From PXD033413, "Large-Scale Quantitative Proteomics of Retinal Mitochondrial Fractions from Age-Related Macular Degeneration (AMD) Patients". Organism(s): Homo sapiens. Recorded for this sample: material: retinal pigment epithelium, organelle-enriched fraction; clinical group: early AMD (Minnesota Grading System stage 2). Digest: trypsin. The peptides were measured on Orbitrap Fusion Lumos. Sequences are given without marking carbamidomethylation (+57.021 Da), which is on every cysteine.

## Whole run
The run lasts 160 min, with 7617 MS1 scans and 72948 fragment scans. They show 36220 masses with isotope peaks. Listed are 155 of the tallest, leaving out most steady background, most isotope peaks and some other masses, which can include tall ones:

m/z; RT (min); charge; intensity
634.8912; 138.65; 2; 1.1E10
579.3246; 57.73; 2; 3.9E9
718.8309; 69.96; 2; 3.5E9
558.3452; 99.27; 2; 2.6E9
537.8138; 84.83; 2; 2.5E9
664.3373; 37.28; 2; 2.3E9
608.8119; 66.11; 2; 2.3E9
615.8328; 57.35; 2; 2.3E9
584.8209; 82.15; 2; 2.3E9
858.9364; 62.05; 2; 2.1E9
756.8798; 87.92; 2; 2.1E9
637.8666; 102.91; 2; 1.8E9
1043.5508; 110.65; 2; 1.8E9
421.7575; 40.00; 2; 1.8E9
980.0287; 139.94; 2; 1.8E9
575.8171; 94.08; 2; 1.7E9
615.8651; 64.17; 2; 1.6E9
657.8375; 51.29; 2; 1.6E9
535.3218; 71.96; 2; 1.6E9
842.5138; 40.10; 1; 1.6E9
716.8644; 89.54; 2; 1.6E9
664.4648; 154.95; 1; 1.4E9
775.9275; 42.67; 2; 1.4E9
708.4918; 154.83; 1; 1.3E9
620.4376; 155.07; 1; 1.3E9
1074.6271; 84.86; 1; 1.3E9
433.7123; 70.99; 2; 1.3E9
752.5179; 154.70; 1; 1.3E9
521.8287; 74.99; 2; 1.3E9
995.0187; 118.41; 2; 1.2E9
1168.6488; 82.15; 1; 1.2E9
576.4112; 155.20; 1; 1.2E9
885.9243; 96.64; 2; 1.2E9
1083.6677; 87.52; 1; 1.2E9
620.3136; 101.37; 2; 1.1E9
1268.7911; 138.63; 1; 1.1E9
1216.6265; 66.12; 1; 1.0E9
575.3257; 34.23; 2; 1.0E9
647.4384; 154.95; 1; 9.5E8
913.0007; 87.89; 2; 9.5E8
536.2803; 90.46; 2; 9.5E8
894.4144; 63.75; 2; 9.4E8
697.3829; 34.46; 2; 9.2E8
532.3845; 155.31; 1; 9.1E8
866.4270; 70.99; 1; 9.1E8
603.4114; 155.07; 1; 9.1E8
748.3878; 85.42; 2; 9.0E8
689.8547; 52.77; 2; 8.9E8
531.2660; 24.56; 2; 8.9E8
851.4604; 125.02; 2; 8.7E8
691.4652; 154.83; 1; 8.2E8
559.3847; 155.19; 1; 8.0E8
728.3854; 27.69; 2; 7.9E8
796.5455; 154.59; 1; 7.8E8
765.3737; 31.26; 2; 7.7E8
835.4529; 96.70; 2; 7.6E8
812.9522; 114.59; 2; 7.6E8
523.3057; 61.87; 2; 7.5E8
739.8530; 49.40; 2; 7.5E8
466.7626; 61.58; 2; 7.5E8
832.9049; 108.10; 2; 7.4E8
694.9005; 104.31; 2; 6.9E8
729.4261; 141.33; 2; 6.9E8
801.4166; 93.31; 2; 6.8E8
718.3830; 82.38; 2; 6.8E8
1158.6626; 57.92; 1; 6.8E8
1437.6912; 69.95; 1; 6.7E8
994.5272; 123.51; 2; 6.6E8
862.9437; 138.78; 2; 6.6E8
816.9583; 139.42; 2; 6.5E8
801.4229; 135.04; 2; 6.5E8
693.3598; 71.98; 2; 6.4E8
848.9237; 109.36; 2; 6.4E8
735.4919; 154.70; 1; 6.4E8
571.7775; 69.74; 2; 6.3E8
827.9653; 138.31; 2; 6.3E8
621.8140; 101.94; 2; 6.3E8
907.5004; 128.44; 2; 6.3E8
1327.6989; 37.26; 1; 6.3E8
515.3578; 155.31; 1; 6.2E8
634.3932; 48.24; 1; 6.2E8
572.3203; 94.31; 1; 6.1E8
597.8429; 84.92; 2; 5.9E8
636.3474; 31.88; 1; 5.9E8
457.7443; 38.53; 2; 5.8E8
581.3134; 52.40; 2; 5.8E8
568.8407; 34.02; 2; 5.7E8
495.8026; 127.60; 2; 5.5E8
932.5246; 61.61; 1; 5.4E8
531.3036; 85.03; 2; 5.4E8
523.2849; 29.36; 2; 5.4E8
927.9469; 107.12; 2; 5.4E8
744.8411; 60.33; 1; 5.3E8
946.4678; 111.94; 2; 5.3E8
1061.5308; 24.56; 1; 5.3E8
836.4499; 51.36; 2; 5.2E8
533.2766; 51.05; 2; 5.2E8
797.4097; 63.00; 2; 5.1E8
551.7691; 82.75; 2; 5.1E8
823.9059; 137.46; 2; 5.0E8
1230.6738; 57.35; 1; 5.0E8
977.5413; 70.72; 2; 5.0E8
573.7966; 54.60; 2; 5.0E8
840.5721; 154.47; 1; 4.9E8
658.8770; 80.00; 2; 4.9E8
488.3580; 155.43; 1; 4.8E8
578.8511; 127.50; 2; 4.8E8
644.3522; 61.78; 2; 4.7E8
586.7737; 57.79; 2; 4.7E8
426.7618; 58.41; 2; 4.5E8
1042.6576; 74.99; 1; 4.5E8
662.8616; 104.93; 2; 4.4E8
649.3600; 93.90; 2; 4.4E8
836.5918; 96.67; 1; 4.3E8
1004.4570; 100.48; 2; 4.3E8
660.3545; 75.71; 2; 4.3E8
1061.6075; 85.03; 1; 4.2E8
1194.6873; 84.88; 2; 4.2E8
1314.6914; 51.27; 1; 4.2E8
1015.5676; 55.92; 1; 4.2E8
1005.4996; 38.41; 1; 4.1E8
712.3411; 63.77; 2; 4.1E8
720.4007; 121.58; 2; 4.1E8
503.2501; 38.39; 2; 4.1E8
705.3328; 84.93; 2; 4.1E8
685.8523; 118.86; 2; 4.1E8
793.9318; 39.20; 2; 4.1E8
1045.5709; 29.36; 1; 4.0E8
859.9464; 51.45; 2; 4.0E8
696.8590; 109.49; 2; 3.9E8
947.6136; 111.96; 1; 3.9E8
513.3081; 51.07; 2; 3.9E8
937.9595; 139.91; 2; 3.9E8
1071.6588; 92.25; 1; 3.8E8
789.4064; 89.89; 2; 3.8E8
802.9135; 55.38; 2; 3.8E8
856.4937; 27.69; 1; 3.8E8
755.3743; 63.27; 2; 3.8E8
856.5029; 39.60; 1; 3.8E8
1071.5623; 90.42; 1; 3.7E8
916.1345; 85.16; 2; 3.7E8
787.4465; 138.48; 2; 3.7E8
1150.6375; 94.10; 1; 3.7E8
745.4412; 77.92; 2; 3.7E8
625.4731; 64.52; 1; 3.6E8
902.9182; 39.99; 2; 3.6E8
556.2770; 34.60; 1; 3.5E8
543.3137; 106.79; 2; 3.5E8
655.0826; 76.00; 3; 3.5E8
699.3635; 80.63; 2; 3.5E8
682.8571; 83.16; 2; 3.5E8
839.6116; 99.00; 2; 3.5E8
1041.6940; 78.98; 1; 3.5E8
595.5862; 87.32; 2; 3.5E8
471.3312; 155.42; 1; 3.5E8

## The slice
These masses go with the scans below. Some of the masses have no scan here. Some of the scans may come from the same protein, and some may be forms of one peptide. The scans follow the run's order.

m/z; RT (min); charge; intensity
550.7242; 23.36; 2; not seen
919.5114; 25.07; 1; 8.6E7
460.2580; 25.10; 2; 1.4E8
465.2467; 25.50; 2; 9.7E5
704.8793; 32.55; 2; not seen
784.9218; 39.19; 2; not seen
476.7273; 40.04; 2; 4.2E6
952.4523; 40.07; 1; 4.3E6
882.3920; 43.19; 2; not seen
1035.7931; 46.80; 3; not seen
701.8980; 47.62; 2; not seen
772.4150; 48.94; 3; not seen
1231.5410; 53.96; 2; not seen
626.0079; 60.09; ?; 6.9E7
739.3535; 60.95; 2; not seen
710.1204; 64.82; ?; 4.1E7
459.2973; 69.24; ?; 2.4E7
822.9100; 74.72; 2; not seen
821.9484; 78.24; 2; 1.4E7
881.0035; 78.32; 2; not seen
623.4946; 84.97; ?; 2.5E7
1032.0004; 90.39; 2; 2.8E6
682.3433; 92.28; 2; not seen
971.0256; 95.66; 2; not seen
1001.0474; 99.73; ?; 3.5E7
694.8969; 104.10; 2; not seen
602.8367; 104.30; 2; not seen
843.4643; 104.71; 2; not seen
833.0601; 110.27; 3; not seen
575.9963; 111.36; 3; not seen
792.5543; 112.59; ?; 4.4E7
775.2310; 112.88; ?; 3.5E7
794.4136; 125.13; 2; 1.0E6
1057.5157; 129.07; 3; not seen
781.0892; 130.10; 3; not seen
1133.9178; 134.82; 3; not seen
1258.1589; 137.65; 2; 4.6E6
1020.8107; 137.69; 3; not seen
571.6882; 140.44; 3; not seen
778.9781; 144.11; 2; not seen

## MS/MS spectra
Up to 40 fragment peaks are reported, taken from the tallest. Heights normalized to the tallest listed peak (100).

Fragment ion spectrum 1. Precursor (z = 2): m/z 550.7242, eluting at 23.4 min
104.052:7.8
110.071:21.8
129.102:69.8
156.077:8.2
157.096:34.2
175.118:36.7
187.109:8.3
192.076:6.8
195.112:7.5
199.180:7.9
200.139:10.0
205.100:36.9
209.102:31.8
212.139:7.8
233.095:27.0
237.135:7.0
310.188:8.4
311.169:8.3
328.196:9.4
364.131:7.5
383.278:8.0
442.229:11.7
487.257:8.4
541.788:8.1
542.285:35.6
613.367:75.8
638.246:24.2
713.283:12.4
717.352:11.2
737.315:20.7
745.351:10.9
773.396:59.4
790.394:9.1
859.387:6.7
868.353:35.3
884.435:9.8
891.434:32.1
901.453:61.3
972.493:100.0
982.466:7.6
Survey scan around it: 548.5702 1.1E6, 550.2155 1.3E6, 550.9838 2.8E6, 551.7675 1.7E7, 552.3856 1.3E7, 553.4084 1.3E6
Fragment matches:
* 156.077 = y1
* 638.246 = y5
* 737.315 = y6
* 868.353 = y7
* 233.095 = b2
* 209.102 = y2-H2O
* 205.100 = a2
* 104.052 = immonium M
* 110.071 = immonium H
Matches:
* TMMVNCHAH [0.99]
Protein: Retinol dehydrogenase 10 (RDH10, Q8IZV5)

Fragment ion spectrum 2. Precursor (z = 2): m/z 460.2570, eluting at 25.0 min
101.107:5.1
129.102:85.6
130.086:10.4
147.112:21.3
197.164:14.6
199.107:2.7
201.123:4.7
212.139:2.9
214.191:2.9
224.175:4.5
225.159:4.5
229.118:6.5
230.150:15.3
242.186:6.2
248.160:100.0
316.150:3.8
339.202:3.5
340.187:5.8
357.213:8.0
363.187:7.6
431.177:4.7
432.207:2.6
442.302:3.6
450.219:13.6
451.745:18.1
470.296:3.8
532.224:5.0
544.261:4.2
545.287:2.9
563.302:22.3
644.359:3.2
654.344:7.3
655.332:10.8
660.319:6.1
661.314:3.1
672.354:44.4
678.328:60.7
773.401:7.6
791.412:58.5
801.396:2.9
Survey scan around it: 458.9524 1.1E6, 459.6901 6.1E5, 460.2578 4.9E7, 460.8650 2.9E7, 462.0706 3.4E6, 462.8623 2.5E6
Fragment matches:
* 147.112 = y1
* 248.160 = y2
* 363.187 = y3
* 450.219 = y4
* 563.302 = y5
* 678.328 = y6
* 791.412 = y7
* 242.186 = b2
* 357.213 = b3
* 470.296 = b4
* 672.354 = b6
* 773.401 = b7
* 129.102 = y1-H2O
* 130.086 = y1-NH3
* 230.150 = y2-H2O
* 432.207 = y4-H2O
* 545.287 = y5-H2O
* 660.319 = y6-H2O
* 224.175 = b2-H2O
* 225.159 = b2-NH3
* 339.202 = b3-H2O
* 340.187 = b3-NH3
* 654.344 = b6-H2O
* 655.332 = b6-NH3
* 101.107 = a1
* 214.191 = a2
* 442.302 = a4
* 644.359 = a6
* 451.745 = precursor-NH3++
* 201.123 = int. LS
* 229.118 = int. LD
* 316.150 = int. DLS
* 431.177 = int. DLSD
Matches:
* KLDLSDTK [0.99]
Protein: Retinol dehydrogenase 11 (RDH11, Q8TC12) (or a close relative)

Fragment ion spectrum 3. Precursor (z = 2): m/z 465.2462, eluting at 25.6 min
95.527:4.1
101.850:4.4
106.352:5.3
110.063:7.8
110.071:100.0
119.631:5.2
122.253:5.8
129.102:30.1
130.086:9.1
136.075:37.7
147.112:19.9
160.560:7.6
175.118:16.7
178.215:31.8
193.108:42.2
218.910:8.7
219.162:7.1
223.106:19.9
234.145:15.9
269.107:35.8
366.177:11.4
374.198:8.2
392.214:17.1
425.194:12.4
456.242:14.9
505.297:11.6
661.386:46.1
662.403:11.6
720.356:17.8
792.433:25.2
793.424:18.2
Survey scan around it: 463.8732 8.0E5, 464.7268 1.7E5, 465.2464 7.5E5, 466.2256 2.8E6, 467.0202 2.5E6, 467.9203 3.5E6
Fragment matches:
* 147.112 = y1
* 234.145 = y2
* 392.214 = y4
* 505.297 = y5
* 661.386 = y7
* 792.433 = y8
* 269.107 = b2
* 425.194 = b4
* 129.102 = y1-H2O
* 130.086 = y1-NH3
* 374.198 = y4-H2O
* 456.242 = precursor-H2O++
* 110.071 = immonium H
Matches:
* HMGVLGTSK [0.99]
Protein: Phosphorylase b kinase regulatory subunit alpha, skeletal muscle isoform (PHKA1, P46020)

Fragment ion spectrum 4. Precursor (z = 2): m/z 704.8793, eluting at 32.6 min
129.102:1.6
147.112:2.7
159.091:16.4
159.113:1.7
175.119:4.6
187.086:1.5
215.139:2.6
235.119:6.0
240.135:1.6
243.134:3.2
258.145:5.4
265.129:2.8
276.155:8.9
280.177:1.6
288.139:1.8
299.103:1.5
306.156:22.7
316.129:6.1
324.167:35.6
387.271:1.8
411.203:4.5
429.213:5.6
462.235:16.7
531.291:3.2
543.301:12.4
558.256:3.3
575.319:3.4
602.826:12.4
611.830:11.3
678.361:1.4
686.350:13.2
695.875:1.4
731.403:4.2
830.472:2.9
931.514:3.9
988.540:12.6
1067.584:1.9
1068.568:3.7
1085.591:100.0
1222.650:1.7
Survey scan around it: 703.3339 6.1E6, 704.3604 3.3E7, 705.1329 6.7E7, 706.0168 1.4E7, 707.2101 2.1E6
Fragment matches:
* 175.119 = y1
* 387.271 = y3
* 731.403 = y6
* 830.472 = y7
* 931.514 = y8
* 988.540 = y9
* 1085.591 = y10
* 543.301 = y10++
* 1222.650 = y11
* 611.830 = y11++
* 324.167 = b3
* 678.361 = b7
* 1067.584 = y10-H2O
* 1068.568 = y10-NH3
* 602.826 = y11-H2O++
* 306.156 = b3-H2O
* 159.113 = a2
* 695.875 = precursor-H2O++
* 215.139 = int. EL-CO
* 235.119 = int. HP
* 240.135 = int. GTV-H2O
* 243.134 = int. EL
* 258.145 = int. GTV
Matches:
* SVHPGTVQSELVR [0.99]
Protein: Retinol dehydrogenase 11 (RDH11, Q8TC12)

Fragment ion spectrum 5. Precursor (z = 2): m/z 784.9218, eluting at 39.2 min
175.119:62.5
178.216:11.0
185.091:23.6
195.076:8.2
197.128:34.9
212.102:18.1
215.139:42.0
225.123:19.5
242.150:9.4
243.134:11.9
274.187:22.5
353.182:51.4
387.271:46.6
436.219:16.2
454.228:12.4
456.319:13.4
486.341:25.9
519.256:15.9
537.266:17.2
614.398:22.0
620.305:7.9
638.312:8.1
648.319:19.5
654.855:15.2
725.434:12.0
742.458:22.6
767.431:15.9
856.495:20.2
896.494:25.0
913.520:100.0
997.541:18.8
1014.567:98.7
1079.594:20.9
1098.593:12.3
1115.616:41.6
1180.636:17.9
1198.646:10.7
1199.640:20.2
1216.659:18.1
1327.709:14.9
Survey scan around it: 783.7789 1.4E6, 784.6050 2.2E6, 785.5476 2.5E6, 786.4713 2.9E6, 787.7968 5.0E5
Fragment matches:
* 175.119 = y1
* 274.187 = y2
* 387.271 = y3
* 486.341 = y4
* 614.398 = y5
* 742.458 = y6
* 856.495 = y7
* 913.520 = y8
* 1014.567 = y9
* 1115.616 = y10
* 1216.659 = y11
* 225.123 = b2
* 353.182 = b3
* 454.228 = b4
* 725.434 = y6-NH3
* 896.494 = y8-NH3
* 997.541 = y9-NH3
* 1098.593 = y10-NH3
* 1198.646 = y11-H2O
* 1199.640 = y11-NH3
* 436.219 = b4-H2O
* 537.266 = b5-H2O
* 638.312 = b6-H2O
* 197.128 = a2
* 242.150 = int. IQ
Matches:
* E[-18.0106]IQTTTGNQQVLVR [0.45]
* EIQT[-18.0106]TTGNQQVLVR [0.30]
The fragments leave the site open.
Protein: Retinol dehydrogenase 11 (RDH11, Q8TC12), if the peptide is right

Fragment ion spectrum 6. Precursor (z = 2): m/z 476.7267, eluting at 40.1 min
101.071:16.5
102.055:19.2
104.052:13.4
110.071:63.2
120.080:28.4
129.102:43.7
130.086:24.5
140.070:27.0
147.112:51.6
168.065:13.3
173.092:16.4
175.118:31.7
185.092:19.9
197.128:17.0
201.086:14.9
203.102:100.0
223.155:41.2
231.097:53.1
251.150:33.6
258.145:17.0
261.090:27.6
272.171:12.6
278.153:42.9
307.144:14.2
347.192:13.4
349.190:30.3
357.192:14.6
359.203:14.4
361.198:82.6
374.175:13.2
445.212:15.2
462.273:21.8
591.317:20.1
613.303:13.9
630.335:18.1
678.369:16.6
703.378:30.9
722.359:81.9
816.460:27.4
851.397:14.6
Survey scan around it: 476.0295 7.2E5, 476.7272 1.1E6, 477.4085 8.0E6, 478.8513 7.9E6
Fragment matches:
* 147.112 = y1
* 278.153 = y2
* 349.190 = y3
* 462.273 = y4
* 591.317 = y5
* 722.359 = y6
* 851.397 = y7
* 231.097 = b2
* 129.102 = y1-H2O
* 130.086 = y1-NH3
* 203.102 = a2
* 374.175 = int. MEI
* 445.212 = int. MEIA
* 102.055 = immonium E
* 104.052 = immonium M
Matches:
* TEMEIAMK [0.99]
Protein: RUN and FYVE domain-containing protein 1 (RUFY1, Q96T51)

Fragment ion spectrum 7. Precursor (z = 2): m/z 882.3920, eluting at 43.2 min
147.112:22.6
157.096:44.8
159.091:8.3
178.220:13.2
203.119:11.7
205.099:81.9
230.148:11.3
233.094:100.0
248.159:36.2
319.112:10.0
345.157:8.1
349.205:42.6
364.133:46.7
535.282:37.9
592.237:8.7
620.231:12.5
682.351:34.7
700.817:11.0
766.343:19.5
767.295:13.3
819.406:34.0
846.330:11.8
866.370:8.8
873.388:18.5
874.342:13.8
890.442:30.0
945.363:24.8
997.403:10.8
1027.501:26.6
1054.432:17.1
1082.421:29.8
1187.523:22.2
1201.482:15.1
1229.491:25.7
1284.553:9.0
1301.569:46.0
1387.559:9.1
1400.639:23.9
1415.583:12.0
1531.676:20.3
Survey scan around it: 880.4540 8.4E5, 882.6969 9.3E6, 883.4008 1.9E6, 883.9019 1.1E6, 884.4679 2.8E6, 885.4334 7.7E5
Against scan 1, the neutral mass is about 663.34 Da heavier. Shared peaks include scan 1's b2. Shifted by that mass: scan 1's y1 to 819.406 (y6 here), y5 to 1301.569 (y10 here), y6 to 1400.639 (y11 here), y7 to 1531.676 (y12 here).
Fragment matches:
* 147.112 = y1
* 248.159 = y2
* 349.205 = y3
* 535.282 = y4
* 682.351 = y5
* 819.406 = y6
* 890.442 = y7
* 1027.501 = y8
* 1187.523 = y9
* 1301.569 = y10
* 1400.639 = y11
* 700.817 = y11++
* 1531.676 = y12
* 766.343 = y12++
* 233.094 = b2
* 364.133 = b3
* 945.363 = b8
* 1082.421 = b9
* 1229.491 = b10
* 1415.583 = b11
* 230.148 = y2-H2O
* 1284.553 = y10-NH3
* 205.099 = a2
* 1054.432 = a9
* 873.388 = precursor-H2O++
* 345.157 = int. MVN
* 159.091 = immonium W
Matches:
* TMMVNCHAHFWTTK [0.99]
Protein: Retinol dehydrogenase 10 (RDH10, Q8IZV5)

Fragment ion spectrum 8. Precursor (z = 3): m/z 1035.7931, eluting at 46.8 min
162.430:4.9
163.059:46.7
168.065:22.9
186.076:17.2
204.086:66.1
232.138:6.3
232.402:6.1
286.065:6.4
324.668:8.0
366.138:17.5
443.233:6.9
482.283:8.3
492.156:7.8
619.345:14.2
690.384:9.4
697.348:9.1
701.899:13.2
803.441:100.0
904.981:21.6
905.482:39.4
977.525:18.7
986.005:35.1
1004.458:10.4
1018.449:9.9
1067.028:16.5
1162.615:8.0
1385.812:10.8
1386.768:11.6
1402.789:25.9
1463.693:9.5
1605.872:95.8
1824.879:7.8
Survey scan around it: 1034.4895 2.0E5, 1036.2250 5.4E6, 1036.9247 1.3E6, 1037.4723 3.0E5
Fragment matches:
* 232.138 = y2
* 482.283 = y4
* 619.345 = y5
* 690.384 = y6
* 977.525 = y9
* 168.065 = ox HexNAc-2H2O
* 186.076 = ox HexNAc-H2O
* 204.086 = ox HexNAc
* 366.138 = ox HexHexNAc
* 701.899 = Y0++
* 803.441 = Y1++
* 904.981 = Y2++
* 986.005 = Y3++
* 1067.028 = Y4++
* 1402.789 = Y0
* 1605.872 = Y1
* 905.482 = Y2++ M+1
Matches:
* IVN[+1702.5813]VSSLAHHLGR [0.90]
Protein: Retinol dehydrogenase 11 (RDH11, Q8TC12)

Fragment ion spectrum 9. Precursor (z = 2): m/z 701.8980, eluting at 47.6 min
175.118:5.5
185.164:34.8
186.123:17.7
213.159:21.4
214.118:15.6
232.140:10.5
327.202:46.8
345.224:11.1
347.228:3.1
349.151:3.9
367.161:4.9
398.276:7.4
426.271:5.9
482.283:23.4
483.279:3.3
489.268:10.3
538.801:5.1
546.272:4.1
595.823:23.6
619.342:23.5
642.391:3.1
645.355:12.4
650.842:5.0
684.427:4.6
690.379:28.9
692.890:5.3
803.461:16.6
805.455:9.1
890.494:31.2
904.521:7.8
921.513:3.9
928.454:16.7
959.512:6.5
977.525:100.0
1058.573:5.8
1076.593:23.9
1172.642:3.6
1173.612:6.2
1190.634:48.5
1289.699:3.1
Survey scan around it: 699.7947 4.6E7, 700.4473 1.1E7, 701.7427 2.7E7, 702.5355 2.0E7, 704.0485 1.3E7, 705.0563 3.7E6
Fragment matches:
* 175.118 = y1
* 232.140 = y2
* 345.224 = y3
* 482.283 = y4
* 619.342 = y5
* 690.379 = y6
* 803.461 = y7
* 890.494 = y8
* 977.525 = y9
* 489.268 = y9++
* 1076.593 = y10
* 538.801 = y10++
* 1190.634 = y11
* 595.823 = y11++
* 1289.699 = y12
* 645.355 = y12++
* 213.159 = b2
* 327.202 = b3
* 426.271 = b4
* 921.513 = b9
* 1058.573 = b10
* 959.512 = y9-H2O
* 1173.612 = y11-NH3
* 185.164 = a2
* 398.276 = a4
* 692.890 = precursor-H2O++
* 186.123 = int. VN-CO
* 214.118 = int. VN
Matches:
* IVNVSSLAHHLGR [0.99]
Protein: Retinol dehydrogenase 11 (RDH11, Q8TC12)

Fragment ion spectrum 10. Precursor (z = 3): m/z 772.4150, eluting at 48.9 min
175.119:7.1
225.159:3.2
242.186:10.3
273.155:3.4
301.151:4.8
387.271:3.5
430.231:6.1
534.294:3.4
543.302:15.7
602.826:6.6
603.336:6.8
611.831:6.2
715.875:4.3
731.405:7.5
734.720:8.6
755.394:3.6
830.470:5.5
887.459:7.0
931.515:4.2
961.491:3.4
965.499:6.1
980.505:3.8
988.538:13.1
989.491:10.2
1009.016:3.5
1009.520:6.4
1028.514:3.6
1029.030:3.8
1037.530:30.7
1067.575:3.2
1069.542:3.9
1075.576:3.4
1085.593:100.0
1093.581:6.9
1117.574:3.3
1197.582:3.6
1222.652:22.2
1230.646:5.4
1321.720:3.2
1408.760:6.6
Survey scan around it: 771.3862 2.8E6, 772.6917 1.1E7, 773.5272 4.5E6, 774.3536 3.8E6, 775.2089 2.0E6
Relative to scan 4, the neutral mass is about 906.48 Da heavier. Shared peaks include scan 4's y6, y7, y8, y9, y10, y10++, y11 and y11++. Shifted by that mass: scan 4's b3 to 1230.646 (b12 here).
Fragment matches:
* 175.119 = y1
* 387.271 = y3
* 731.405 = y6
* 830.470 = y7
* 931.515 = y8
* 988.538 = y9
* 1085.593 = y10
* 543.302 = y10++
* 1222.652 = y11
* 611.831 = y11++
* 1321.720 = y12
* 1408.760 = y13
* 887.459 = y16++
* 965.499 = y18++
* 1009.016 = y19++
* 1037.530 = y20++
* 734.720 = y21+++
* 242.186 = b2
* 1093.581 = b11
* 1230.646 = b12
* 1067.575 = y10-H2O
* 534.294 = y10-H2O++
* 602.826 = y11-H2O++
* 1028.514 = y20-H2O++
* 1029.030 = y20-NH3++
* 225.159 = b2-NH3
* 1075.576 = b11-H2O
* 273.155 = int. KGS
* 301.151 = int. GSGV
* 1009.520 = y19++ M+1
Matches:
* LKGSGVTTYSVHPGTVQSELVR [0.99]
Protein: Retinol dehydrogenase 11 (RDH11, Q8TC12)

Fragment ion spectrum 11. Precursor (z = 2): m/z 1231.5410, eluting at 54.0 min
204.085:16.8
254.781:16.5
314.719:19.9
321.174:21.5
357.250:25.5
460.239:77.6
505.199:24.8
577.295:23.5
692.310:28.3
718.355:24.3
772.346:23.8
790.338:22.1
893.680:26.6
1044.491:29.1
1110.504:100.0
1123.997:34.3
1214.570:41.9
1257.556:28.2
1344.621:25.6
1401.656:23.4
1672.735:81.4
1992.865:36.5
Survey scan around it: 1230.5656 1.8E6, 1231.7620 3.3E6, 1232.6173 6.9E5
Fragment matches:
* 321.174 = y3
* 577.295 = y5
* 692.310 = y6
* 1110.504 = y10
* 1257.556 = y11
* 1344.621 = y12
* 1672.735 = y16
* 1123.997 = y22++
* 790.338 = b8
Matches:
* QSPGTSMTPSSGSFPSAYDQQSSK [0.90]
Protein: Phosphorylase b kinase regulatory subunit alpha, skeletal muscle isoform (PHKA1, P46020)

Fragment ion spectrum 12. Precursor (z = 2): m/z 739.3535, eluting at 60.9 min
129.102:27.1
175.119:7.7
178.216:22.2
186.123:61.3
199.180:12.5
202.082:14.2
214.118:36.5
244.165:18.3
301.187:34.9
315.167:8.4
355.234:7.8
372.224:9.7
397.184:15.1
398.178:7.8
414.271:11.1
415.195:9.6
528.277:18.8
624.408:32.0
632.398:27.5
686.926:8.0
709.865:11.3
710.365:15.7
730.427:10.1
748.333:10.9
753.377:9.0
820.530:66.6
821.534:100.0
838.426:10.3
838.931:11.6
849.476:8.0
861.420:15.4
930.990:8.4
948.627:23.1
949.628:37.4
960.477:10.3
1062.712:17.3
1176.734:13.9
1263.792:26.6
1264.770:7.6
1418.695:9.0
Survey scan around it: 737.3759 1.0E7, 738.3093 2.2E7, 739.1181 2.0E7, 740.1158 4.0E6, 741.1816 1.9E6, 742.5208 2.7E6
Fragment matches:
* 372.224 = y3
* 748.333 = y6
* 861.420 = y7
* 960.477 = y8
* 129.102 = y1-H2O
Matches:
* ADIAM[+15.9949]VICDTPQK [0.90]
Protein: Long-chain-fatty-acid--CoA ligase 5 (ACSL5, Q9ULC5)
Apparently also in the isolation window: NVSNLKPVPLIGPK/2 at m/z 738.45, with b2 214.118, y2 244.165, y3 301.187, y4 414.271, b4 415.195, b5 528.277, y6 624.408, y8 820.530, y9 948.627

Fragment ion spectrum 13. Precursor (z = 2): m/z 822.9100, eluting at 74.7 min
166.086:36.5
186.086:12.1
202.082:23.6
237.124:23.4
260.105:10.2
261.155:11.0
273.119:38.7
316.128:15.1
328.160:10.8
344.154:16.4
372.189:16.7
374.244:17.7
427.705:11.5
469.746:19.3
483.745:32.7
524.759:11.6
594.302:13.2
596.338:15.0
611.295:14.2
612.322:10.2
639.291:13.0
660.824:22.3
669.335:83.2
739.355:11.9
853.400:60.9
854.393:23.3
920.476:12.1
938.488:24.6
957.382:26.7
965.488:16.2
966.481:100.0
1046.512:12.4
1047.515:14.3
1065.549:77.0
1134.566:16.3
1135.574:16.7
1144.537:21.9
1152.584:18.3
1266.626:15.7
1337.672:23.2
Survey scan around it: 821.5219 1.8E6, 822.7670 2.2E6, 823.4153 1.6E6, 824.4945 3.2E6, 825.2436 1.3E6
Fragment matches:
* 166.086 = y1
* 237.124 = y2
* 260.105 = b3
* 611.295 = b6
* 739.355 = b7
* 853.400 = b8
* 966.481 = b9
* 483.745 = b9++
* 1065.549 = b10
* 1152.584 = b11
* 1266.626 = b12
* 1337.672 = b13
* 669.335 = b13++
* 524.759 = b10-NH3++
* 1134.566 = b11-H2O
* 660.824 = b13-NH3++
* 938.488 = a9
* 186.086 = int. NA
* 202.082 = int. SN
* 273.119 = int. SNA
* 328.160 = int. NAAA
* 344.154 = int. SNAA
* 372.189 = int. VSNA
* 1135.574 = b11-H2O M+1
Matches:
* GAMITHQNIVSNAAAF [0.99]
Protein: Long-chain-fatty-acid--CoA ligase 5 (ACSL5, Q9ULC5)

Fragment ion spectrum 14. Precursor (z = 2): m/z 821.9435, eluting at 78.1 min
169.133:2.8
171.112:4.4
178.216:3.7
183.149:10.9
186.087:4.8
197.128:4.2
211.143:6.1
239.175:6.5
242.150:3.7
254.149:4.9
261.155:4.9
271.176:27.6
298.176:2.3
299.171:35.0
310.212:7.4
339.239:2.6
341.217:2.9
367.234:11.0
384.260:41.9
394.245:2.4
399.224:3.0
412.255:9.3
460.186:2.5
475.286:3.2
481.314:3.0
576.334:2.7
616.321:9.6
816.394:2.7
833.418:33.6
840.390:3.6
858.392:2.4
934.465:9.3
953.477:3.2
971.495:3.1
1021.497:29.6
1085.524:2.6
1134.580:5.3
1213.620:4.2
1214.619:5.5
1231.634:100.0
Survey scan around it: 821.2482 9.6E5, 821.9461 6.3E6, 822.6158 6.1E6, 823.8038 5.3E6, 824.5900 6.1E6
Fragment matches:
* 261.155 = y2
* 475.286 = y4
* 576.334 = y5
* 833.418 = y7
* 934.465 = y8
* 1021.497 = y9
* 1134.580 = y10
* 1231.634 = y11
* 616.321 = y11++
* 171.112 = b2
* 242.150 = b3
* 299.171 = b4
* 412.255 = b5
* 816.394 = y7-NH3
* 1213.620 = y11-H2O
* 394.245 = b5-H2O
* 271.176 = a4
* 384.260 = a5
* 183.149 = int. LP-CO
* 186.087 = int. GAG
* 211.143 = int. LP
* 298.176 = int. PIS
* 399.224 = int. PIST
* 460.186 = int. TPCT
* 1214.619 = y11-H2O M+1
Matches:
* LGAGLPISTPCTTINK [0.99]
Protein: Acetyl-CoA acetyltransferase, mitochondrial (ACAT1, P24752)

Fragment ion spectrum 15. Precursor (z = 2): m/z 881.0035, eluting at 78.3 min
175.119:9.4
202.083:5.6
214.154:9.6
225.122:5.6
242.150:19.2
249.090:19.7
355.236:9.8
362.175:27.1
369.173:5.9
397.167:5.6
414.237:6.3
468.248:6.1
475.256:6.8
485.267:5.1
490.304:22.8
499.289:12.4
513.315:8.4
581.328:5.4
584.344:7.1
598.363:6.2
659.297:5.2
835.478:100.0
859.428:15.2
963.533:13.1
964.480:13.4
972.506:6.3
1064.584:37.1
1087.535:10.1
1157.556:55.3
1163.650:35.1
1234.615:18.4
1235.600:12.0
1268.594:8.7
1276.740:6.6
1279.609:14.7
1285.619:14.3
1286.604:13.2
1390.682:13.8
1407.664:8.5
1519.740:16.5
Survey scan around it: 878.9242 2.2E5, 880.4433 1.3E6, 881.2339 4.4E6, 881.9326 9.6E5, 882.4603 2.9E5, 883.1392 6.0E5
Fragment matches:
* 175.119 = y1
* 513.315 = y5
* 835.478 = y8
* 963.533 = y9
* 1064.584 = y10
* 1163.650 = y11
* 1276.740 = y12
* 485.267 = b5
* 598.363 = b6
* 468.248 = b5-NH3
* 581.328 = b6-NH3
* 242.150 = int. GAI
* 414.237 = int. VSNI
Matches:
* IAVSNIVTQPPQPGAIR [0.90]
Protein: Trafficking protein particle complex subunit 8 (TRAPPC8, Q9Y2L5)

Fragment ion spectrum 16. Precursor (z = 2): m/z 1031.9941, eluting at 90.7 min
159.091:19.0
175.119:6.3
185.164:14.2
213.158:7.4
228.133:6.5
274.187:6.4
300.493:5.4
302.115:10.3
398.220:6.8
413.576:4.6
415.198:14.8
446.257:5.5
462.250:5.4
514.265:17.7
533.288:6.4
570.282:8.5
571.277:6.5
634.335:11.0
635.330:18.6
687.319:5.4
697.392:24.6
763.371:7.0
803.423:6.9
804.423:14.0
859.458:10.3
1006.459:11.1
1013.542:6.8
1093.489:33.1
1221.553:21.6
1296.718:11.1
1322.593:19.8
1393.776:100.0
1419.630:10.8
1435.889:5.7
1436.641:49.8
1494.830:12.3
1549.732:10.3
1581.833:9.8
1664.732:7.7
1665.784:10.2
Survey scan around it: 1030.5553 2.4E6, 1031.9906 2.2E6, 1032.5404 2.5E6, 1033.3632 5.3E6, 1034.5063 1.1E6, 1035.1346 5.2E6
Fragment matches:
* 175.119 = y1
* 274.187 = y2
* 462.250 = y4
* 533.288 = y5
* 634.335 = y6
* 763.371 = y7
* 1006.459 = y9
* 1093.489 = y10
* 1221.553 = y11
* 1322.593 = y12
* 1436.641 = y13
* 1549.732 = y14
* 1664.732 = y15
* 213.158 = b2
* 514.265 = b4
* 1419.630 = y13-NH3
* 185.164 = a2
* 228.133 = int. IN
* 302.115 = int. WD
* 415.198 = int. LWD
* 159.091 = immonium W
Matches:
* VLWDINTQSNEETAGMVR [0.99]
Protein: Retinol dehydrogenase 10 (RDH10, Q8IZV5)

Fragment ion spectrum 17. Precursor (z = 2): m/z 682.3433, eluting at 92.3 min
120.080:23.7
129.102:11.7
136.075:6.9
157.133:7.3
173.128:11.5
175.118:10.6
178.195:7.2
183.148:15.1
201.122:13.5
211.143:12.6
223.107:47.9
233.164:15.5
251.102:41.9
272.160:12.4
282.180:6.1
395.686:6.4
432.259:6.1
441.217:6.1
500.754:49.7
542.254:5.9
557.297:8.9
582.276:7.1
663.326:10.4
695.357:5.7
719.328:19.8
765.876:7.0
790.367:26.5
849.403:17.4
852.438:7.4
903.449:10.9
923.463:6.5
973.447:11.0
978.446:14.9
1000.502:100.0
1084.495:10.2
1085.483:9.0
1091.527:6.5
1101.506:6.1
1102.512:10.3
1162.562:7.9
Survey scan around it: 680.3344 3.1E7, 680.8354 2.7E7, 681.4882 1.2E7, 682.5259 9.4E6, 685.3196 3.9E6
Fragment matches:
* 175.118 = y1
* 719.328 = y5
* 790.367 = y6
* 395.686 = y6++
* 903.449 = y7
* 1000.502 = y8
* 500.754 = y8++
* 557.297 = y9++
* 251.102 = b2
* 223.107 = a2
* 183.148 = int. LP-CO
* 211.143 = int. LP
* 282.180 = int. PLA
* 120.080 = immonium F
* 136.075 = immonium Y
Matches:
* SYLPLAHMFER [0.99]
Protein: Long-chain-fatty-acid--CoA ligase 5 (ACSL5, Q9ULC5) (or a close relative)

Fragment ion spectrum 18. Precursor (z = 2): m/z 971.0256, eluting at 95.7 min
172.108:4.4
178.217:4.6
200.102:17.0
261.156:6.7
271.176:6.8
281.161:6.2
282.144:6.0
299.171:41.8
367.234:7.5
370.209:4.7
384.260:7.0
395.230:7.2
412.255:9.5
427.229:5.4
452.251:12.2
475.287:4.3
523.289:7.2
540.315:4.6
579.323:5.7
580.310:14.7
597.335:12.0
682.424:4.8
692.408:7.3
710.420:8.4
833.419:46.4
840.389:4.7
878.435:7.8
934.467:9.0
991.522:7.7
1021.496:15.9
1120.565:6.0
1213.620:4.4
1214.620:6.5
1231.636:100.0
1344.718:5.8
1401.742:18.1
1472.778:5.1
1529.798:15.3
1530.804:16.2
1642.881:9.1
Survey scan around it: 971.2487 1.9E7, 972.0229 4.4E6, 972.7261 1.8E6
Compared with scan 14, the neutral mass is about 298.16 Da heavier. Recurring here: scan 14's y2, y4, y7, y8, y9 and y11. Moved by the same mass: that scan's b3 to 540.315 (b6 here), b4 to 597.335 (b7 here), b5 to 710.420 (b8 here).
Fragment matches:
* 261.156 = y2
* 475.287 = y4
* 833.419 = y7
* 934.467 = y8
* 1021.496 = y9
* 1231.636 = y11
* 1344.718 = y12
* 1401.742 = y13
* 1472.778 = y14
* 1529.798 = y15
* 1642.881 = y16
* 200.102 = b2
* 299.171 = b3
* 412.255 = b4
* 540.315 = b6
* 597.335 = b7
* 710.420 = b8
* 1213.620 = y11-H2O
* 1214.620 = y11-NH3
* 281.161 = b3-H2O
* 282.144 = b3-NH3
* 395.230 = b4-NH3
* 452.251 = b5-NH3
* 523.289 = b6-NH3
* 579.323 = b7-H2O
* 580.310 = b7-NH3
* 692.408 = b8-H2O
* 172.108 = a2
* 271.176 = a3
* 384.260 = a4
* 682.424 = a8
* 1530.804 = y15 M+1
Matches:
* QAVLGAGLPISTPCTTINK [0.99]
Protein: Acetyl-CoA acetyltransferase, mitochondrial (ACAT1, P24752)

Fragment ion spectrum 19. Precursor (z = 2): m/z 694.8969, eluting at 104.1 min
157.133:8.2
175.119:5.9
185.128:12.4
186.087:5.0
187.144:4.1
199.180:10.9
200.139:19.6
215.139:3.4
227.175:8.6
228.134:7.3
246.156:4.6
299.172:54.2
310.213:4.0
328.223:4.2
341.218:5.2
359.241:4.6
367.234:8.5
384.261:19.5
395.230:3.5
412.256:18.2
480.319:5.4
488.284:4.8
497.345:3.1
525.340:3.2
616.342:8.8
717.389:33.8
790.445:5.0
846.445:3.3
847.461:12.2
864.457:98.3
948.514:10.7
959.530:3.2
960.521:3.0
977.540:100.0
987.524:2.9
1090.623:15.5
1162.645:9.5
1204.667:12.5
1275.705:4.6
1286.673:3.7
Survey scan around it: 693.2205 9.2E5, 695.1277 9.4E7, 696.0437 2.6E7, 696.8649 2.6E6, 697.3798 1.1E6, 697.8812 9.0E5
Fragment matches:
* 175.119 = y1
* 246.156 = y2
* 359.241 = y3
* 488.284 = y4
* 616.342 = y5
* 717.389 = y6
* 864.457 = y7
* 977.540 = y8
* 1090.623 = y9
* 1204.667 = y10
* 1275.705 = y11
* 185.128 = b2
* 299.172 = b3
* 412.256 = b4
* 525.340 = b5
* 846.445 = y7-H2O
* 959.530 = y8-H2O
* 960.521 = y8-NH3
* 395.230 = b4-NH3
* 157.133 = a2
* 384.261 = a4
* 497.345 = a5
* 186.087 = int. AN
* 200.139 = int. NI-CO
* 228.134 = int. NI
* 341.218 = int. NIL
Matches:
* LANILFTQELAR [0.99]
Protein: Retinol dehydrogenase 11 (RDH11, Q8TC12)
Apparently also in the isolation window: IITLTGPTNAIFK/2 at m/z 694.91, with b2 227.175, b3 328.223, y7 790.445, y9 948.514, y11 1162.645

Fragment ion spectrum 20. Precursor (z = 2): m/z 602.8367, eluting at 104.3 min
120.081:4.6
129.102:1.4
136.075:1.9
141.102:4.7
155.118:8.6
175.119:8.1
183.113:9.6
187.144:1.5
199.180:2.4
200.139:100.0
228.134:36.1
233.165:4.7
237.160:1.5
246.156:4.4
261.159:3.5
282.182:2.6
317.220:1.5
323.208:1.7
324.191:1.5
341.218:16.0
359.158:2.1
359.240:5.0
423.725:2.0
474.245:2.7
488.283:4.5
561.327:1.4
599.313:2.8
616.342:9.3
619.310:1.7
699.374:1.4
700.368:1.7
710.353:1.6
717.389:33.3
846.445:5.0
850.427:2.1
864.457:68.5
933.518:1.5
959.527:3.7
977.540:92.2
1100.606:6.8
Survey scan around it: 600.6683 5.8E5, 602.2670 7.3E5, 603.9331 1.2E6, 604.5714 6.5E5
Compared with scan 19, this peptide measures about 184.12 Da lighter. The peaks in common include scan 19's y1, y2, y3, y5, y7 and y8. Shifted by that mass: scan 19's b4 to 228.134 (b2 here), b5 to 341.218 (b3 here).
Fragment matches:
* 175.119 = y1
* 246.156 = y2
* 359.240 = y3
* 616.342 = y5
* 864.457 = y7
* 977.540 = y8
* 228.134 = b2
* 341.218 = b3
* 488.283 = b4
* 717.389 = b6
* 959.527 = b8
* 599.313 = y5-NH3
* 423.725 = y7-H2O++
* 323.208 = b3-H2O
* 324.191 = b3-NH3
* 700.368 = b6-NH3
* 200.139 = a2
* 233.165 = int. LF-CO
* 261.159 = int. LF
* 359.158 = int. TQE
* 120.081 = immonium F
Matches:
* NILFTQELAR [0.99]
Protein: Retinol dehydrogenase 11 (RDH11, Q8TC12)

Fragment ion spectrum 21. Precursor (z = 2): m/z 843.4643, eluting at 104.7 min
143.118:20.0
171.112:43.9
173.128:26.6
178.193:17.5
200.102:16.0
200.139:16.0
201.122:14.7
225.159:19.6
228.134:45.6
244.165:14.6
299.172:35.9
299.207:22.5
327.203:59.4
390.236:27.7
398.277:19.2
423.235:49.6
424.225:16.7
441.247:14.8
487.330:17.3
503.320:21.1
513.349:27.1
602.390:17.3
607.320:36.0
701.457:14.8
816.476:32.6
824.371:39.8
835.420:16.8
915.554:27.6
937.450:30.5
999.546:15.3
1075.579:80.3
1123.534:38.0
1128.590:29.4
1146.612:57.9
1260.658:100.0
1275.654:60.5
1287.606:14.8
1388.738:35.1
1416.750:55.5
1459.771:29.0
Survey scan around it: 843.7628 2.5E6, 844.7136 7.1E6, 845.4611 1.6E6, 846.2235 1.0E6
Fragment matches:
* 390.236 = y4
* 503.320 = y5
* 602.390 = y6
* 701.457 = y7
* 816.476 = y8
* 915.554 = y9
* 1075.579 = y10
* 1146.612 = y11
* 1260.658 = y12
* 1416.750 = y14
* 171.112 = b2
* 327.203 = b4
* 1128.590 = y11-H2O
* 143.118 = a2
* 299.207 = a4
* 173.128 = int. LS-CO
* 201.122 = int. LS
* 228.134 = int. AVG
Matches:
* VAVGVNACVDVVLSGVK [0.99]
Protein: ADP-dependent glucokinase (ADPGK, Q9BRR6)

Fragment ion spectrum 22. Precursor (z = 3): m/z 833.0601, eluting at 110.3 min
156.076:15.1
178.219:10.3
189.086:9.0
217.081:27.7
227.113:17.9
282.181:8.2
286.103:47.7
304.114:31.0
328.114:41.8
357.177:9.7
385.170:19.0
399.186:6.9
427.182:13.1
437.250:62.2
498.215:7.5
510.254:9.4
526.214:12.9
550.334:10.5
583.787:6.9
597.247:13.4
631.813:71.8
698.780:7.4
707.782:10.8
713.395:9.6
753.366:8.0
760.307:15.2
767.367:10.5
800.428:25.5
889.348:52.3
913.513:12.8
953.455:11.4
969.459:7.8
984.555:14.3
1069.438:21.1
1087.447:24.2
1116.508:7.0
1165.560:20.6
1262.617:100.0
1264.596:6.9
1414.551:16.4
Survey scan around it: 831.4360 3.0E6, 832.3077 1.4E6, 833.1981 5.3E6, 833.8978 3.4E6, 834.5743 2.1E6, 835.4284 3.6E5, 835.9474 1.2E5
Fragment matches:
* 156.076 = y1
* 227.113 = y2
* 437.250 = y4
* 550.334 = y5
* 713.395 = y6
* 800.428 = y7
* 913.513 = y8
* 984.555 = y9
* 597.247 = b5
* 760.307 = b6
* 889.348 = b7
* 1087.447 = b9
* 1414.551 = b12
* 707.782 = b12++
* 1069.438 = b9-H2O
* 698.780 = b12-H2O++
* 282.181 = int. PLA
* 328.114 = int. PDD
* 427.182 = int. PDDV
* 498.215 = int. PDDVA
* 526.214 = int. PTPDD
Matches:
* CVEHAYEPTPDDVAISYLPLAH [0.99]
Protein: Long-chain-fatty-acid--CoA ligase 5 (ACSL5, Q9ULC5)

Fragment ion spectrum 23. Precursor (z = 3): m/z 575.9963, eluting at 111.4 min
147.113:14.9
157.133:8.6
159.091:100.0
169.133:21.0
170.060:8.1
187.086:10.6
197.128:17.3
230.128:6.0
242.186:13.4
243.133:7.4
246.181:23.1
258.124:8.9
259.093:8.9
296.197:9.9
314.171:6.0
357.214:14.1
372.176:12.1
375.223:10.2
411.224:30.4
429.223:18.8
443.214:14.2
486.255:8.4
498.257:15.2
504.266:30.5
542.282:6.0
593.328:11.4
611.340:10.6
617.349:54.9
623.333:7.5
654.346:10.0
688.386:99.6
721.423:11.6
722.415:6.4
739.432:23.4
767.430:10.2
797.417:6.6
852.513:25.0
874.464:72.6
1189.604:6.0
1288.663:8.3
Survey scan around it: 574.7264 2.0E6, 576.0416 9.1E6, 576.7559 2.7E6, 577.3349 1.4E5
Fragment matches:
* 147.113 = y1
* 246.181 = y2
* 375.223 = y3
* 504.266 = y4
* 617.349 = y5
* 688.386 = y6
* 874.464 = y7
* 1189.604 = y10
* 242.186 = b2
* 739.432 = b7
* 852.513 = b8
* 357.214 = y3-H2O
* 486.255 = y4-H2O
* 429.223 = y7-NH3++
* 721.423 = b7-H2O
* 169.133 = int. PV-CO
* 197.128 = int. PV
* 230.128 = int. WA-CO
* 243.133 = int. LE
* 258.124 = int. WA
* 259.093 = int. EE
* 296.197 = int. PVV
* 314.171 = int. VVD
* 372.176 = int. LEE
* 411.224 = int. PVVD
* 443.214 = int. ALEE
* 498.257 = int. PVVDS
* 611.340 = int. PVVDSL
* 159.091 = immonium W
Matches:
* IKPVVDSLWALEEVK [0.99]
Protein: Synaptic vesicle membrane protein VAT-1 homolog-like (VAT1L, Q9HCJ6)

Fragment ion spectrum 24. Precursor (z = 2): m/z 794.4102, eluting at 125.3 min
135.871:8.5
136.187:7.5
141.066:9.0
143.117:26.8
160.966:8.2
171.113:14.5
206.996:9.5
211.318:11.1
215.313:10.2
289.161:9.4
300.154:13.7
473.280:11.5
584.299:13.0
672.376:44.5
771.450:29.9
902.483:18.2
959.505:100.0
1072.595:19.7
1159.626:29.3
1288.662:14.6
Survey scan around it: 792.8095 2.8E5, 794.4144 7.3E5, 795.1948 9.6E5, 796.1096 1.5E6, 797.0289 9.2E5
Fragment matches:
* 289.161 = y2
* 473.280 = y4
* 672.376 = y6
* 771.450 = y7
* 902.483 = y8
* 959.505 = y9
* 1072.595 = y10
* 1159.626 = y11
* 1288.662 = y12
* 171.113 = b2
* 300.154 = b3
* 143.117 = a2
Matches:
* GLEESLGMVAQALNR [0.99]
Protein: Esterase OVCA2 (OVCA2, Q8WZ82)

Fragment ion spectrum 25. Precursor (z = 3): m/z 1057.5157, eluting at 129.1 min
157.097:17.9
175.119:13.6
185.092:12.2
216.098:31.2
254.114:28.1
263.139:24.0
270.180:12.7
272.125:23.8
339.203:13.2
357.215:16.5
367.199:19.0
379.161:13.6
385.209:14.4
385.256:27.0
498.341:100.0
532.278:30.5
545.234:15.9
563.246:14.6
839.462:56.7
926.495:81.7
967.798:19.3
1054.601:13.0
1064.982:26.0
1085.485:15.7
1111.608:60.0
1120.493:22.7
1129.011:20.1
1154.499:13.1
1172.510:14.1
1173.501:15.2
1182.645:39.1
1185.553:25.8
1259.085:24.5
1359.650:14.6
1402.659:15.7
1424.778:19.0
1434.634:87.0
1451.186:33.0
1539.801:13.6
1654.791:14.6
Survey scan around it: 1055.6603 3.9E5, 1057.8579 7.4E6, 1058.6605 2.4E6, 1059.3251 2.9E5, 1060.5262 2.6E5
Fragment matches:
* 175.119 = y1
* 385.256 = y3
* 498.341 = y4
* 839.462 = y7
* 926.495 = y8
* 1111.608 = y10
* 1182.645 = y11
* 1424.778 = y13
* 1539.801 = y14
* 1064.982 = y19++
* 1129.011 = y20++
* 1185.553 = y21++
* 1259.085 = y22++
* 1402.659 = y25++
* 1451.186 = y26++
* 967.798 = y26+++
* 157.097 = b2
* 270.180 = b3
* 1120.493 = y20-NH3++
* 185.092 = int. PS
* 254.114 = int. PSS-H2O
* 272.125 = int. PSS
* 385.209 = int. IPSS
* 532.278 = int. PSSLF
Matches:
* GVIPSSLFLQDDEDDDELAGKSPEDLPLR [0.99]
Protein: Wolframin (WFS1, O76024)

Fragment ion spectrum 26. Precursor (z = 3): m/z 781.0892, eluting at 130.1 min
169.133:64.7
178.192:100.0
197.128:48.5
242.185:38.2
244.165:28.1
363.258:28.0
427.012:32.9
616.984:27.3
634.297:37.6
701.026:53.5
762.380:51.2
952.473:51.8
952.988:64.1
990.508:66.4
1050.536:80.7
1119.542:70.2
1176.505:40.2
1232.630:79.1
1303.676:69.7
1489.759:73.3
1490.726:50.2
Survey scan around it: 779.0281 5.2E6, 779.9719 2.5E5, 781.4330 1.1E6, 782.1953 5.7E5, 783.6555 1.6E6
Against scan 23, the neutral mass is about 615.28 Da heavier. The peaks in common include that scan's b2. Moved by the same mass: that scan's y1 to 762.380 (y6 here), y3 to 990.508 (y8 here), y4 to 1119.542 (y9 here), y5 to 1232.630 (y10 here), y6 to 1303.676 (y11 here).
Fragment matches:
* 634.297 = y5
* 762.380 = y6
* 990.508 = y8
* 1119.542 = y9
* 1232.630 = y10
* 1303.676 = y11
* 1489.759 = y12
* 952.473 = y16++
* 1050.536 = y18++
* 242.185 = b2
* 169.133 = int. PV-CO
* 197.128 = int. PV
Matches:
* IKPVVDSLWALEEVKEAMQR [0.90]
Protein: Synaptic vesicle membrane protein VAT-1 homolog-like (VAT1L, Q9HCJ6)

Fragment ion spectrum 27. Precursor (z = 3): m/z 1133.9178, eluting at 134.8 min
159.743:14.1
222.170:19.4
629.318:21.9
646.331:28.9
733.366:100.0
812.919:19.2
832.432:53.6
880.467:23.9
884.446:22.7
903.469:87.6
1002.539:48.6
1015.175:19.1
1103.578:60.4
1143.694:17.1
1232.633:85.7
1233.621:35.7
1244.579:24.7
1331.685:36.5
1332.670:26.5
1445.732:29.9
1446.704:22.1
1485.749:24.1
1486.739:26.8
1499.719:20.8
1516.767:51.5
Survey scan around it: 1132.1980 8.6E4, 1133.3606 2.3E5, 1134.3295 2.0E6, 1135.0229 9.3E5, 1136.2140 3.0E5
Fragment matches:
* 646.331 = y5
* 733.366 = y6
* 832.432 = y7
* 903.469 = y8
* 1002.539 = y9
* 1103.578 = y10
* 1232.633 = y11
* 1331.685 = y12
* 1445.732 = y13
* 1516.767 = y14
* 1485.749 = b14
* 629.318 = y5-NH3
* 884.446 = b17-NH3++
Matches:
* LKPPFPADVGVFGCPTTVANVETVAVSPTICR [0.90]
Protein: NADH dehydrogenase [ubiquinone] flavoprotein 1, mitochondrial (NDUFV1, P49821)

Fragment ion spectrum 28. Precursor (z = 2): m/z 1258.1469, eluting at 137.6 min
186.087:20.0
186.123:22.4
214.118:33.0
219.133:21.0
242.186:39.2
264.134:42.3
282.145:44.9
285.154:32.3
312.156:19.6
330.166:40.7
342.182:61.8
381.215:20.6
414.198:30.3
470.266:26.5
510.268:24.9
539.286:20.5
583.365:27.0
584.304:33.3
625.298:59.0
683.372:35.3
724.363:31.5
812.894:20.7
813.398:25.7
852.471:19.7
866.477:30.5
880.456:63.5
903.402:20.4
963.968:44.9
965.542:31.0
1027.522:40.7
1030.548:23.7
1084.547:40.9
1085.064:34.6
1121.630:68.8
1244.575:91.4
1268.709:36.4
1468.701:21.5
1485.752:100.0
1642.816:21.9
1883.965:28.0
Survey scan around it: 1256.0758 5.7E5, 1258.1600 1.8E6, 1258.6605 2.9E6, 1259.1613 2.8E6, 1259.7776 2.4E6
Fragment matches:
* 219.133 = y2
* 1030.548 = y10
* 242.186 = b2
* 583.365 = b5
* 866.477 = b8
* 965.542 = b9
* 1121.630 = b11
* 1268.709 = b12
* 1485.752 = b14
* 1883.965 = b18
* 1084.547 = b21++
* 330.166 = y3-H2O
* 285.154 = int. VAN
* 342.182 = int. PPF
* 414.198 = int. ANVE
* 510.268 = int. PPFPA
* 584.304 = int. PTTVAN
* 625.298 = int. PPFPAD
Matches:
* LKPPFPADVGVFGCPTTVANVETV [0.90]
Protein: NADH dehydrogenase [ubiquinone] flavoprotein 1, mitochondrial (NDUFV1, P49821)

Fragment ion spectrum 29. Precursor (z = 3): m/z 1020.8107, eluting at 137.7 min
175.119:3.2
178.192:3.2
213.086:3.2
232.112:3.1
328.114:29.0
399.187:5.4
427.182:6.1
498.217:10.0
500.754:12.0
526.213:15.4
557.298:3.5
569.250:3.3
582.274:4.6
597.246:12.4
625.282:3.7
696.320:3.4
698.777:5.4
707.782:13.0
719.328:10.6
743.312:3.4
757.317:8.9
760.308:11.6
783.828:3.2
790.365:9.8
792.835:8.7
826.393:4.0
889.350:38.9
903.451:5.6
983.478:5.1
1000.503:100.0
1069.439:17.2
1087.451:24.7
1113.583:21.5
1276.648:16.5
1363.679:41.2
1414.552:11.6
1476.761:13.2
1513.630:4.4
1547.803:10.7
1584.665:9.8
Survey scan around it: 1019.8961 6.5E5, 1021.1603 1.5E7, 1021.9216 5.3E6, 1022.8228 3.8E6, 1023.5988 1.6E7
Against scan 22, the neutral mass is about 563.25 Da heavier. The peaks in common include scan 22's b5, b6, b7, b9, b12 and b12++. Moved by the same mass: that scan's y1 to 719.328 (y5 here), y2 to 790.365 (y6 here), y4 to 1000.503 (y8 here), y5 to 1113.583 (y9 here), y6 to 1276.648 (y10 here).
Fragment matches:
* 175.119 = y1
* 582.274 = y4
* 719.328 = y5
* 790.365 = y6
* 903.451 = y7
* 1000.503 = y8
* 500.754 = y8++
* 1113.583 = y9
* 557.298 = y9++
* 1276.648 = y10
* 1363.679 = y11
* 1476.761 = y12
* 1547.803 = y13
* 526.213 = b4
* 597.246 = b5
* 760.308 = b6
* 889.350 = b7
* 1087.451 = b9
* 1414.552 = b12
* 707.782 = b12++
* 1513.630 = b13
* 757.317 = b13++
* 1584.665 = b14
* 792.835 = b14++
* 983.478 = y8-NH3
* 1069.439 = b9-H2O
* 698.777 = b12-H2O++
* 783.828 = b14-H2O++
* 232.112 = a2
* 569.250 = a5
* 213.086 = int. PD
* 328.114 = int. PDD
* 427.182 = int. PDDV
* 498.217 = int. PDDVA
* 625.282 = int. PTPDDV
Matches:
* CVEHAYEPTPDDVAISYLPLAHMFER [0.99]
Protein: Long-chain-fatty-acid--CoA ligase 5 (ACSL5, Q9ULC5)

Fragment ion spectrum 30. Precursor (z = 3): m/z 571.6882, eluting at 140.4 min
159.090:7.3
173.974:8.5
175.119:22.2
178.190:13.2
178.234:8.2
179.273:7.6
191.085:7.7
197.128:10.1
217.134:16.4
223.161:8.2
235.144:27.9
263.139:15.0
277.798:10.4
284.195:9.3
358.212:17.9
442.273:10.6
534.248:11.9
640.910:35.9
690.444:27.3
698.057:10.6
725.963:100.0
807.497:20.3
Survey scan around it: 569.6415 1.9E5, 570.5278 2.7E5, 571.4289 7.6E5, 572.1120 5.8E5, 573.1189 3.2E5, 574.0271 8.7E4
Fragment matches:
* 175.119 = y1
* 640.910 = y12++
* 690.444 = y13++
* 725.963 = y14++
* 807.497 = y15++
* 263.139 = b2
* 235.144 = a2
* 284.195 = int. AVI
Matches:
* VYAVGAAVILAQLLRR [0.90]
Protein: Polyprenol dehydrogenase (DHRSX, Q8N5I4)

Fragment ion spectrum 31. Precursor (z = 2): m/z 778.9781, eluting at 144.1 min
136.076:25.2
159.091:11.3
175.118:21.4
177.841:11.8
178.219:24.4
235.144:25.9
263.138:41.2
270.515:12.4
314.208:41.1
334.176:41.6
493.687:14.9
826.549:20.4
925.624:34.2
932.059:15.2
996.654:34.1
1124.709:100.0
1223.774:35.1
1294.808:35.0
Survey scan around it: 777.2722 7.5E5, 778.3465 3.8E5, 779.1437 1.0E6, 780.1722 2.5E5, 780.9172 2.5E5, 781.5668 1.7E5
Fragment matches:
* 175.118 = y1
* 826.549 = y7
* 925.624 = y8
* 996.654 = y9
* 1124.709 = y11
* 1223.774 = y12
* 1294.808 = y13
* 263.138 = b2
* 334.176 = b3
* 235.144 = a2
* 136.076 = immonium Y
Matches:
* VYAVGAAVILAQLLR [0.99]
Protein: Polyprenol dehydrogenase (DHRSX, Q8N5I4)

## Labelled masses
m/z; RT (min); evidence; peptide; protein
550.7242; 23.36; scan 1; TMMVNCHAH; RDH10
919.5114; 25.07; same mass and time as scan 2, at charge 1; KLDLSDTK; RDH11 (or a close relative)
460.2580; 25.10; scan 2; KLDLSDTK; RDH11 (or a close relative)
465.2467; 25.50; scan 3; HMGVLGTSK; PHKA1
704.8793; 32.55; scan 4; SVHPGTVQSELVR; RDH11
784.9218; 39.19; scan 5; E[-18.0106]IQTTTGNQQVLVR (only a guess); RDH11, if the peptide is right
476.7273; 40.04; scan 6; TEMEIAMK; RUFY1
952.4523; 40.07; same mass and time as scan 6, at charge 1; TEMEIAMK; RUFY1
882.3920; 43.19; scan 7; TMMVNCHAHFWTTK; RDH10
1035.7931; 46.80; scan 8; IVN[+1702.5813]VSSLAHHLGR; RDH11
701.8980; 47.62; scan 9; IVNVSSLAHHLGR; RDH11
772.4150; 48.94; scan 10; LKGSGVTTYSVHPGTVQSELVR; RDH11
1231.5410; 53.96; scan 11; QSPGTSMTPSSGSFPSAYDQQSSK; PHKA1
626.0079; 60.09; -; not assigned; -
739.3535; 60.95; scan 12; ADIAM[+15.9949]VICDTPQK; ACSL5
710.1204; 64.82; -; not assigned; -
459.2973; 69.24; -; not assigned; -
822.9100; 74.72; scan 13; GAMITHQNIVSNAAAF; ACSL5
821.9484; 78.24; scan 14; LGAGLPISTPCTTINK; ACAT1
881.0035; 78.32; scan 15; IAVSNIVTQPPQPGAIR; TRAPPC8
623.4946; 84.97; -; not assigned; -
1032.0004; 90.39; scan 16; VLWDINTQSNEETAGMVR; RDH10
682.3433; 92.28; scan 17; SYLPLAHMFER; ACSL5 (or a close relative)
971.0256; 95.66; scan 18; QAVLGAGLPISTPCTTINK; ACAT1
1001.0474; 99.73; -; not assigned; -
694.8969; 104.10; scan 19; LANILFTQELAR; RDH11
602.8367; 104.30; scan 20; NILFTQELAR; RDH11
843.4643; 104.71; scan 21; VAVGVNACVDVVLSGVK; ADPGK
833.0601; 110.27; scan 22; CVEHAYEPTPDDVAISYLPLAH; ACSL5
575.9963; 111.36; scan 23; IKPVVDSLWALEEVK; VAT1L
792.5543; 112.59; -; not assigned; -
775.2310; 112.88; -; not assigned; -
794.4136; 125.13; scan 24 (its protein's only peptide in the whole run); GLEESLGMVAQALNR; OVCA2 (rests on one peptide)
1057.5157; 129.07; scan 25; GVIPSSLFLQDDEDDDELAGKSPEDLPLR; WFS1
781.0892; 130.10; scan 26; IKPVVDSLWALEEVKEAMQR; VAT1L
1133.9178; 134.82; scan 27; LKPPFPADVGVFGCPTTVANVETVAVSPTICR; NDUFV1
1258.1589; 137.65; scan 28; LKPPFPADVGVFGCPTTVANVETV; NDUFV1
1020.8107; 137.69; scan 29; CVEHAYEPTPDDVAISYLPLAHMFER; ACSL5
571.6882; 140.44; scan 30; VYAVGAAVILAQLLRR; DHRSX
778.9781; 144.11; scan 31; VYAVGAAVILAQLLR; DHRSX

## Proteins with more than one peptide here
- Scans 1, 7 and 16: 3 peptides of Retinol dehydrogenase 10 (RDH10, Q8IZV5). These scans cover residues 64-81 and 165-178 of its 341 residues.
- Scans 2, 4, 8, 9, 10, 19 and 20: 6 peptides of Retinol dehydrogenase 11 (RDH11, Q8TC12). These scans cover residues 98-105, 172-184, 207-218 and 220-241 of its 318 residues. 1 of the peptides could also come from a close relative. Scan 5 may belong here too.
- Scans 3 and 11: 2 peptides of Phosphorylase b kinase regulatory subunit alpha, skeletal muscle isoform (PHKA1, P46020). These scans cover residues 501-509 and 1024-1047 of its 1223 residues.
- Scans 12, 13, 17, 22 and 29: 5 peptides of Long-chain-fatty-acid--CoA ligase 5 (ACSL5, Q9ULC5). These scans cover residues 178-190, 270-285 and 288-313 of its 683 residues. 1 of the peptides could also come from a close relative.
- Scans 14 and 18: 2 peptides of Acetyl-CoA acetyltransferase, mitochondrial (ACAT1, P24752). These scans cover residues 106-124 of its 427 residues.
- Scans 23 and 26: 2 peptides of Synaptic vesicle membrane protein VAT-1 homolog-like (VAT1L, Q9HCJ6). These scans cover residues 347-366 of its 419 residues.
- Scans 27 and 28: 2 peptides of NADH dehydrogenase [ubiquinone] flavoprotein 1, mitochondrial (NDUFV1, P49821). These scans cover residues 225-256 of its 464 residues.
- Scans 30 and 31: 2 peptides of Polyprenol dehydrogenase (DHRSX, Q8N5I4). These scans cover residues 13-28 of its 330 residues.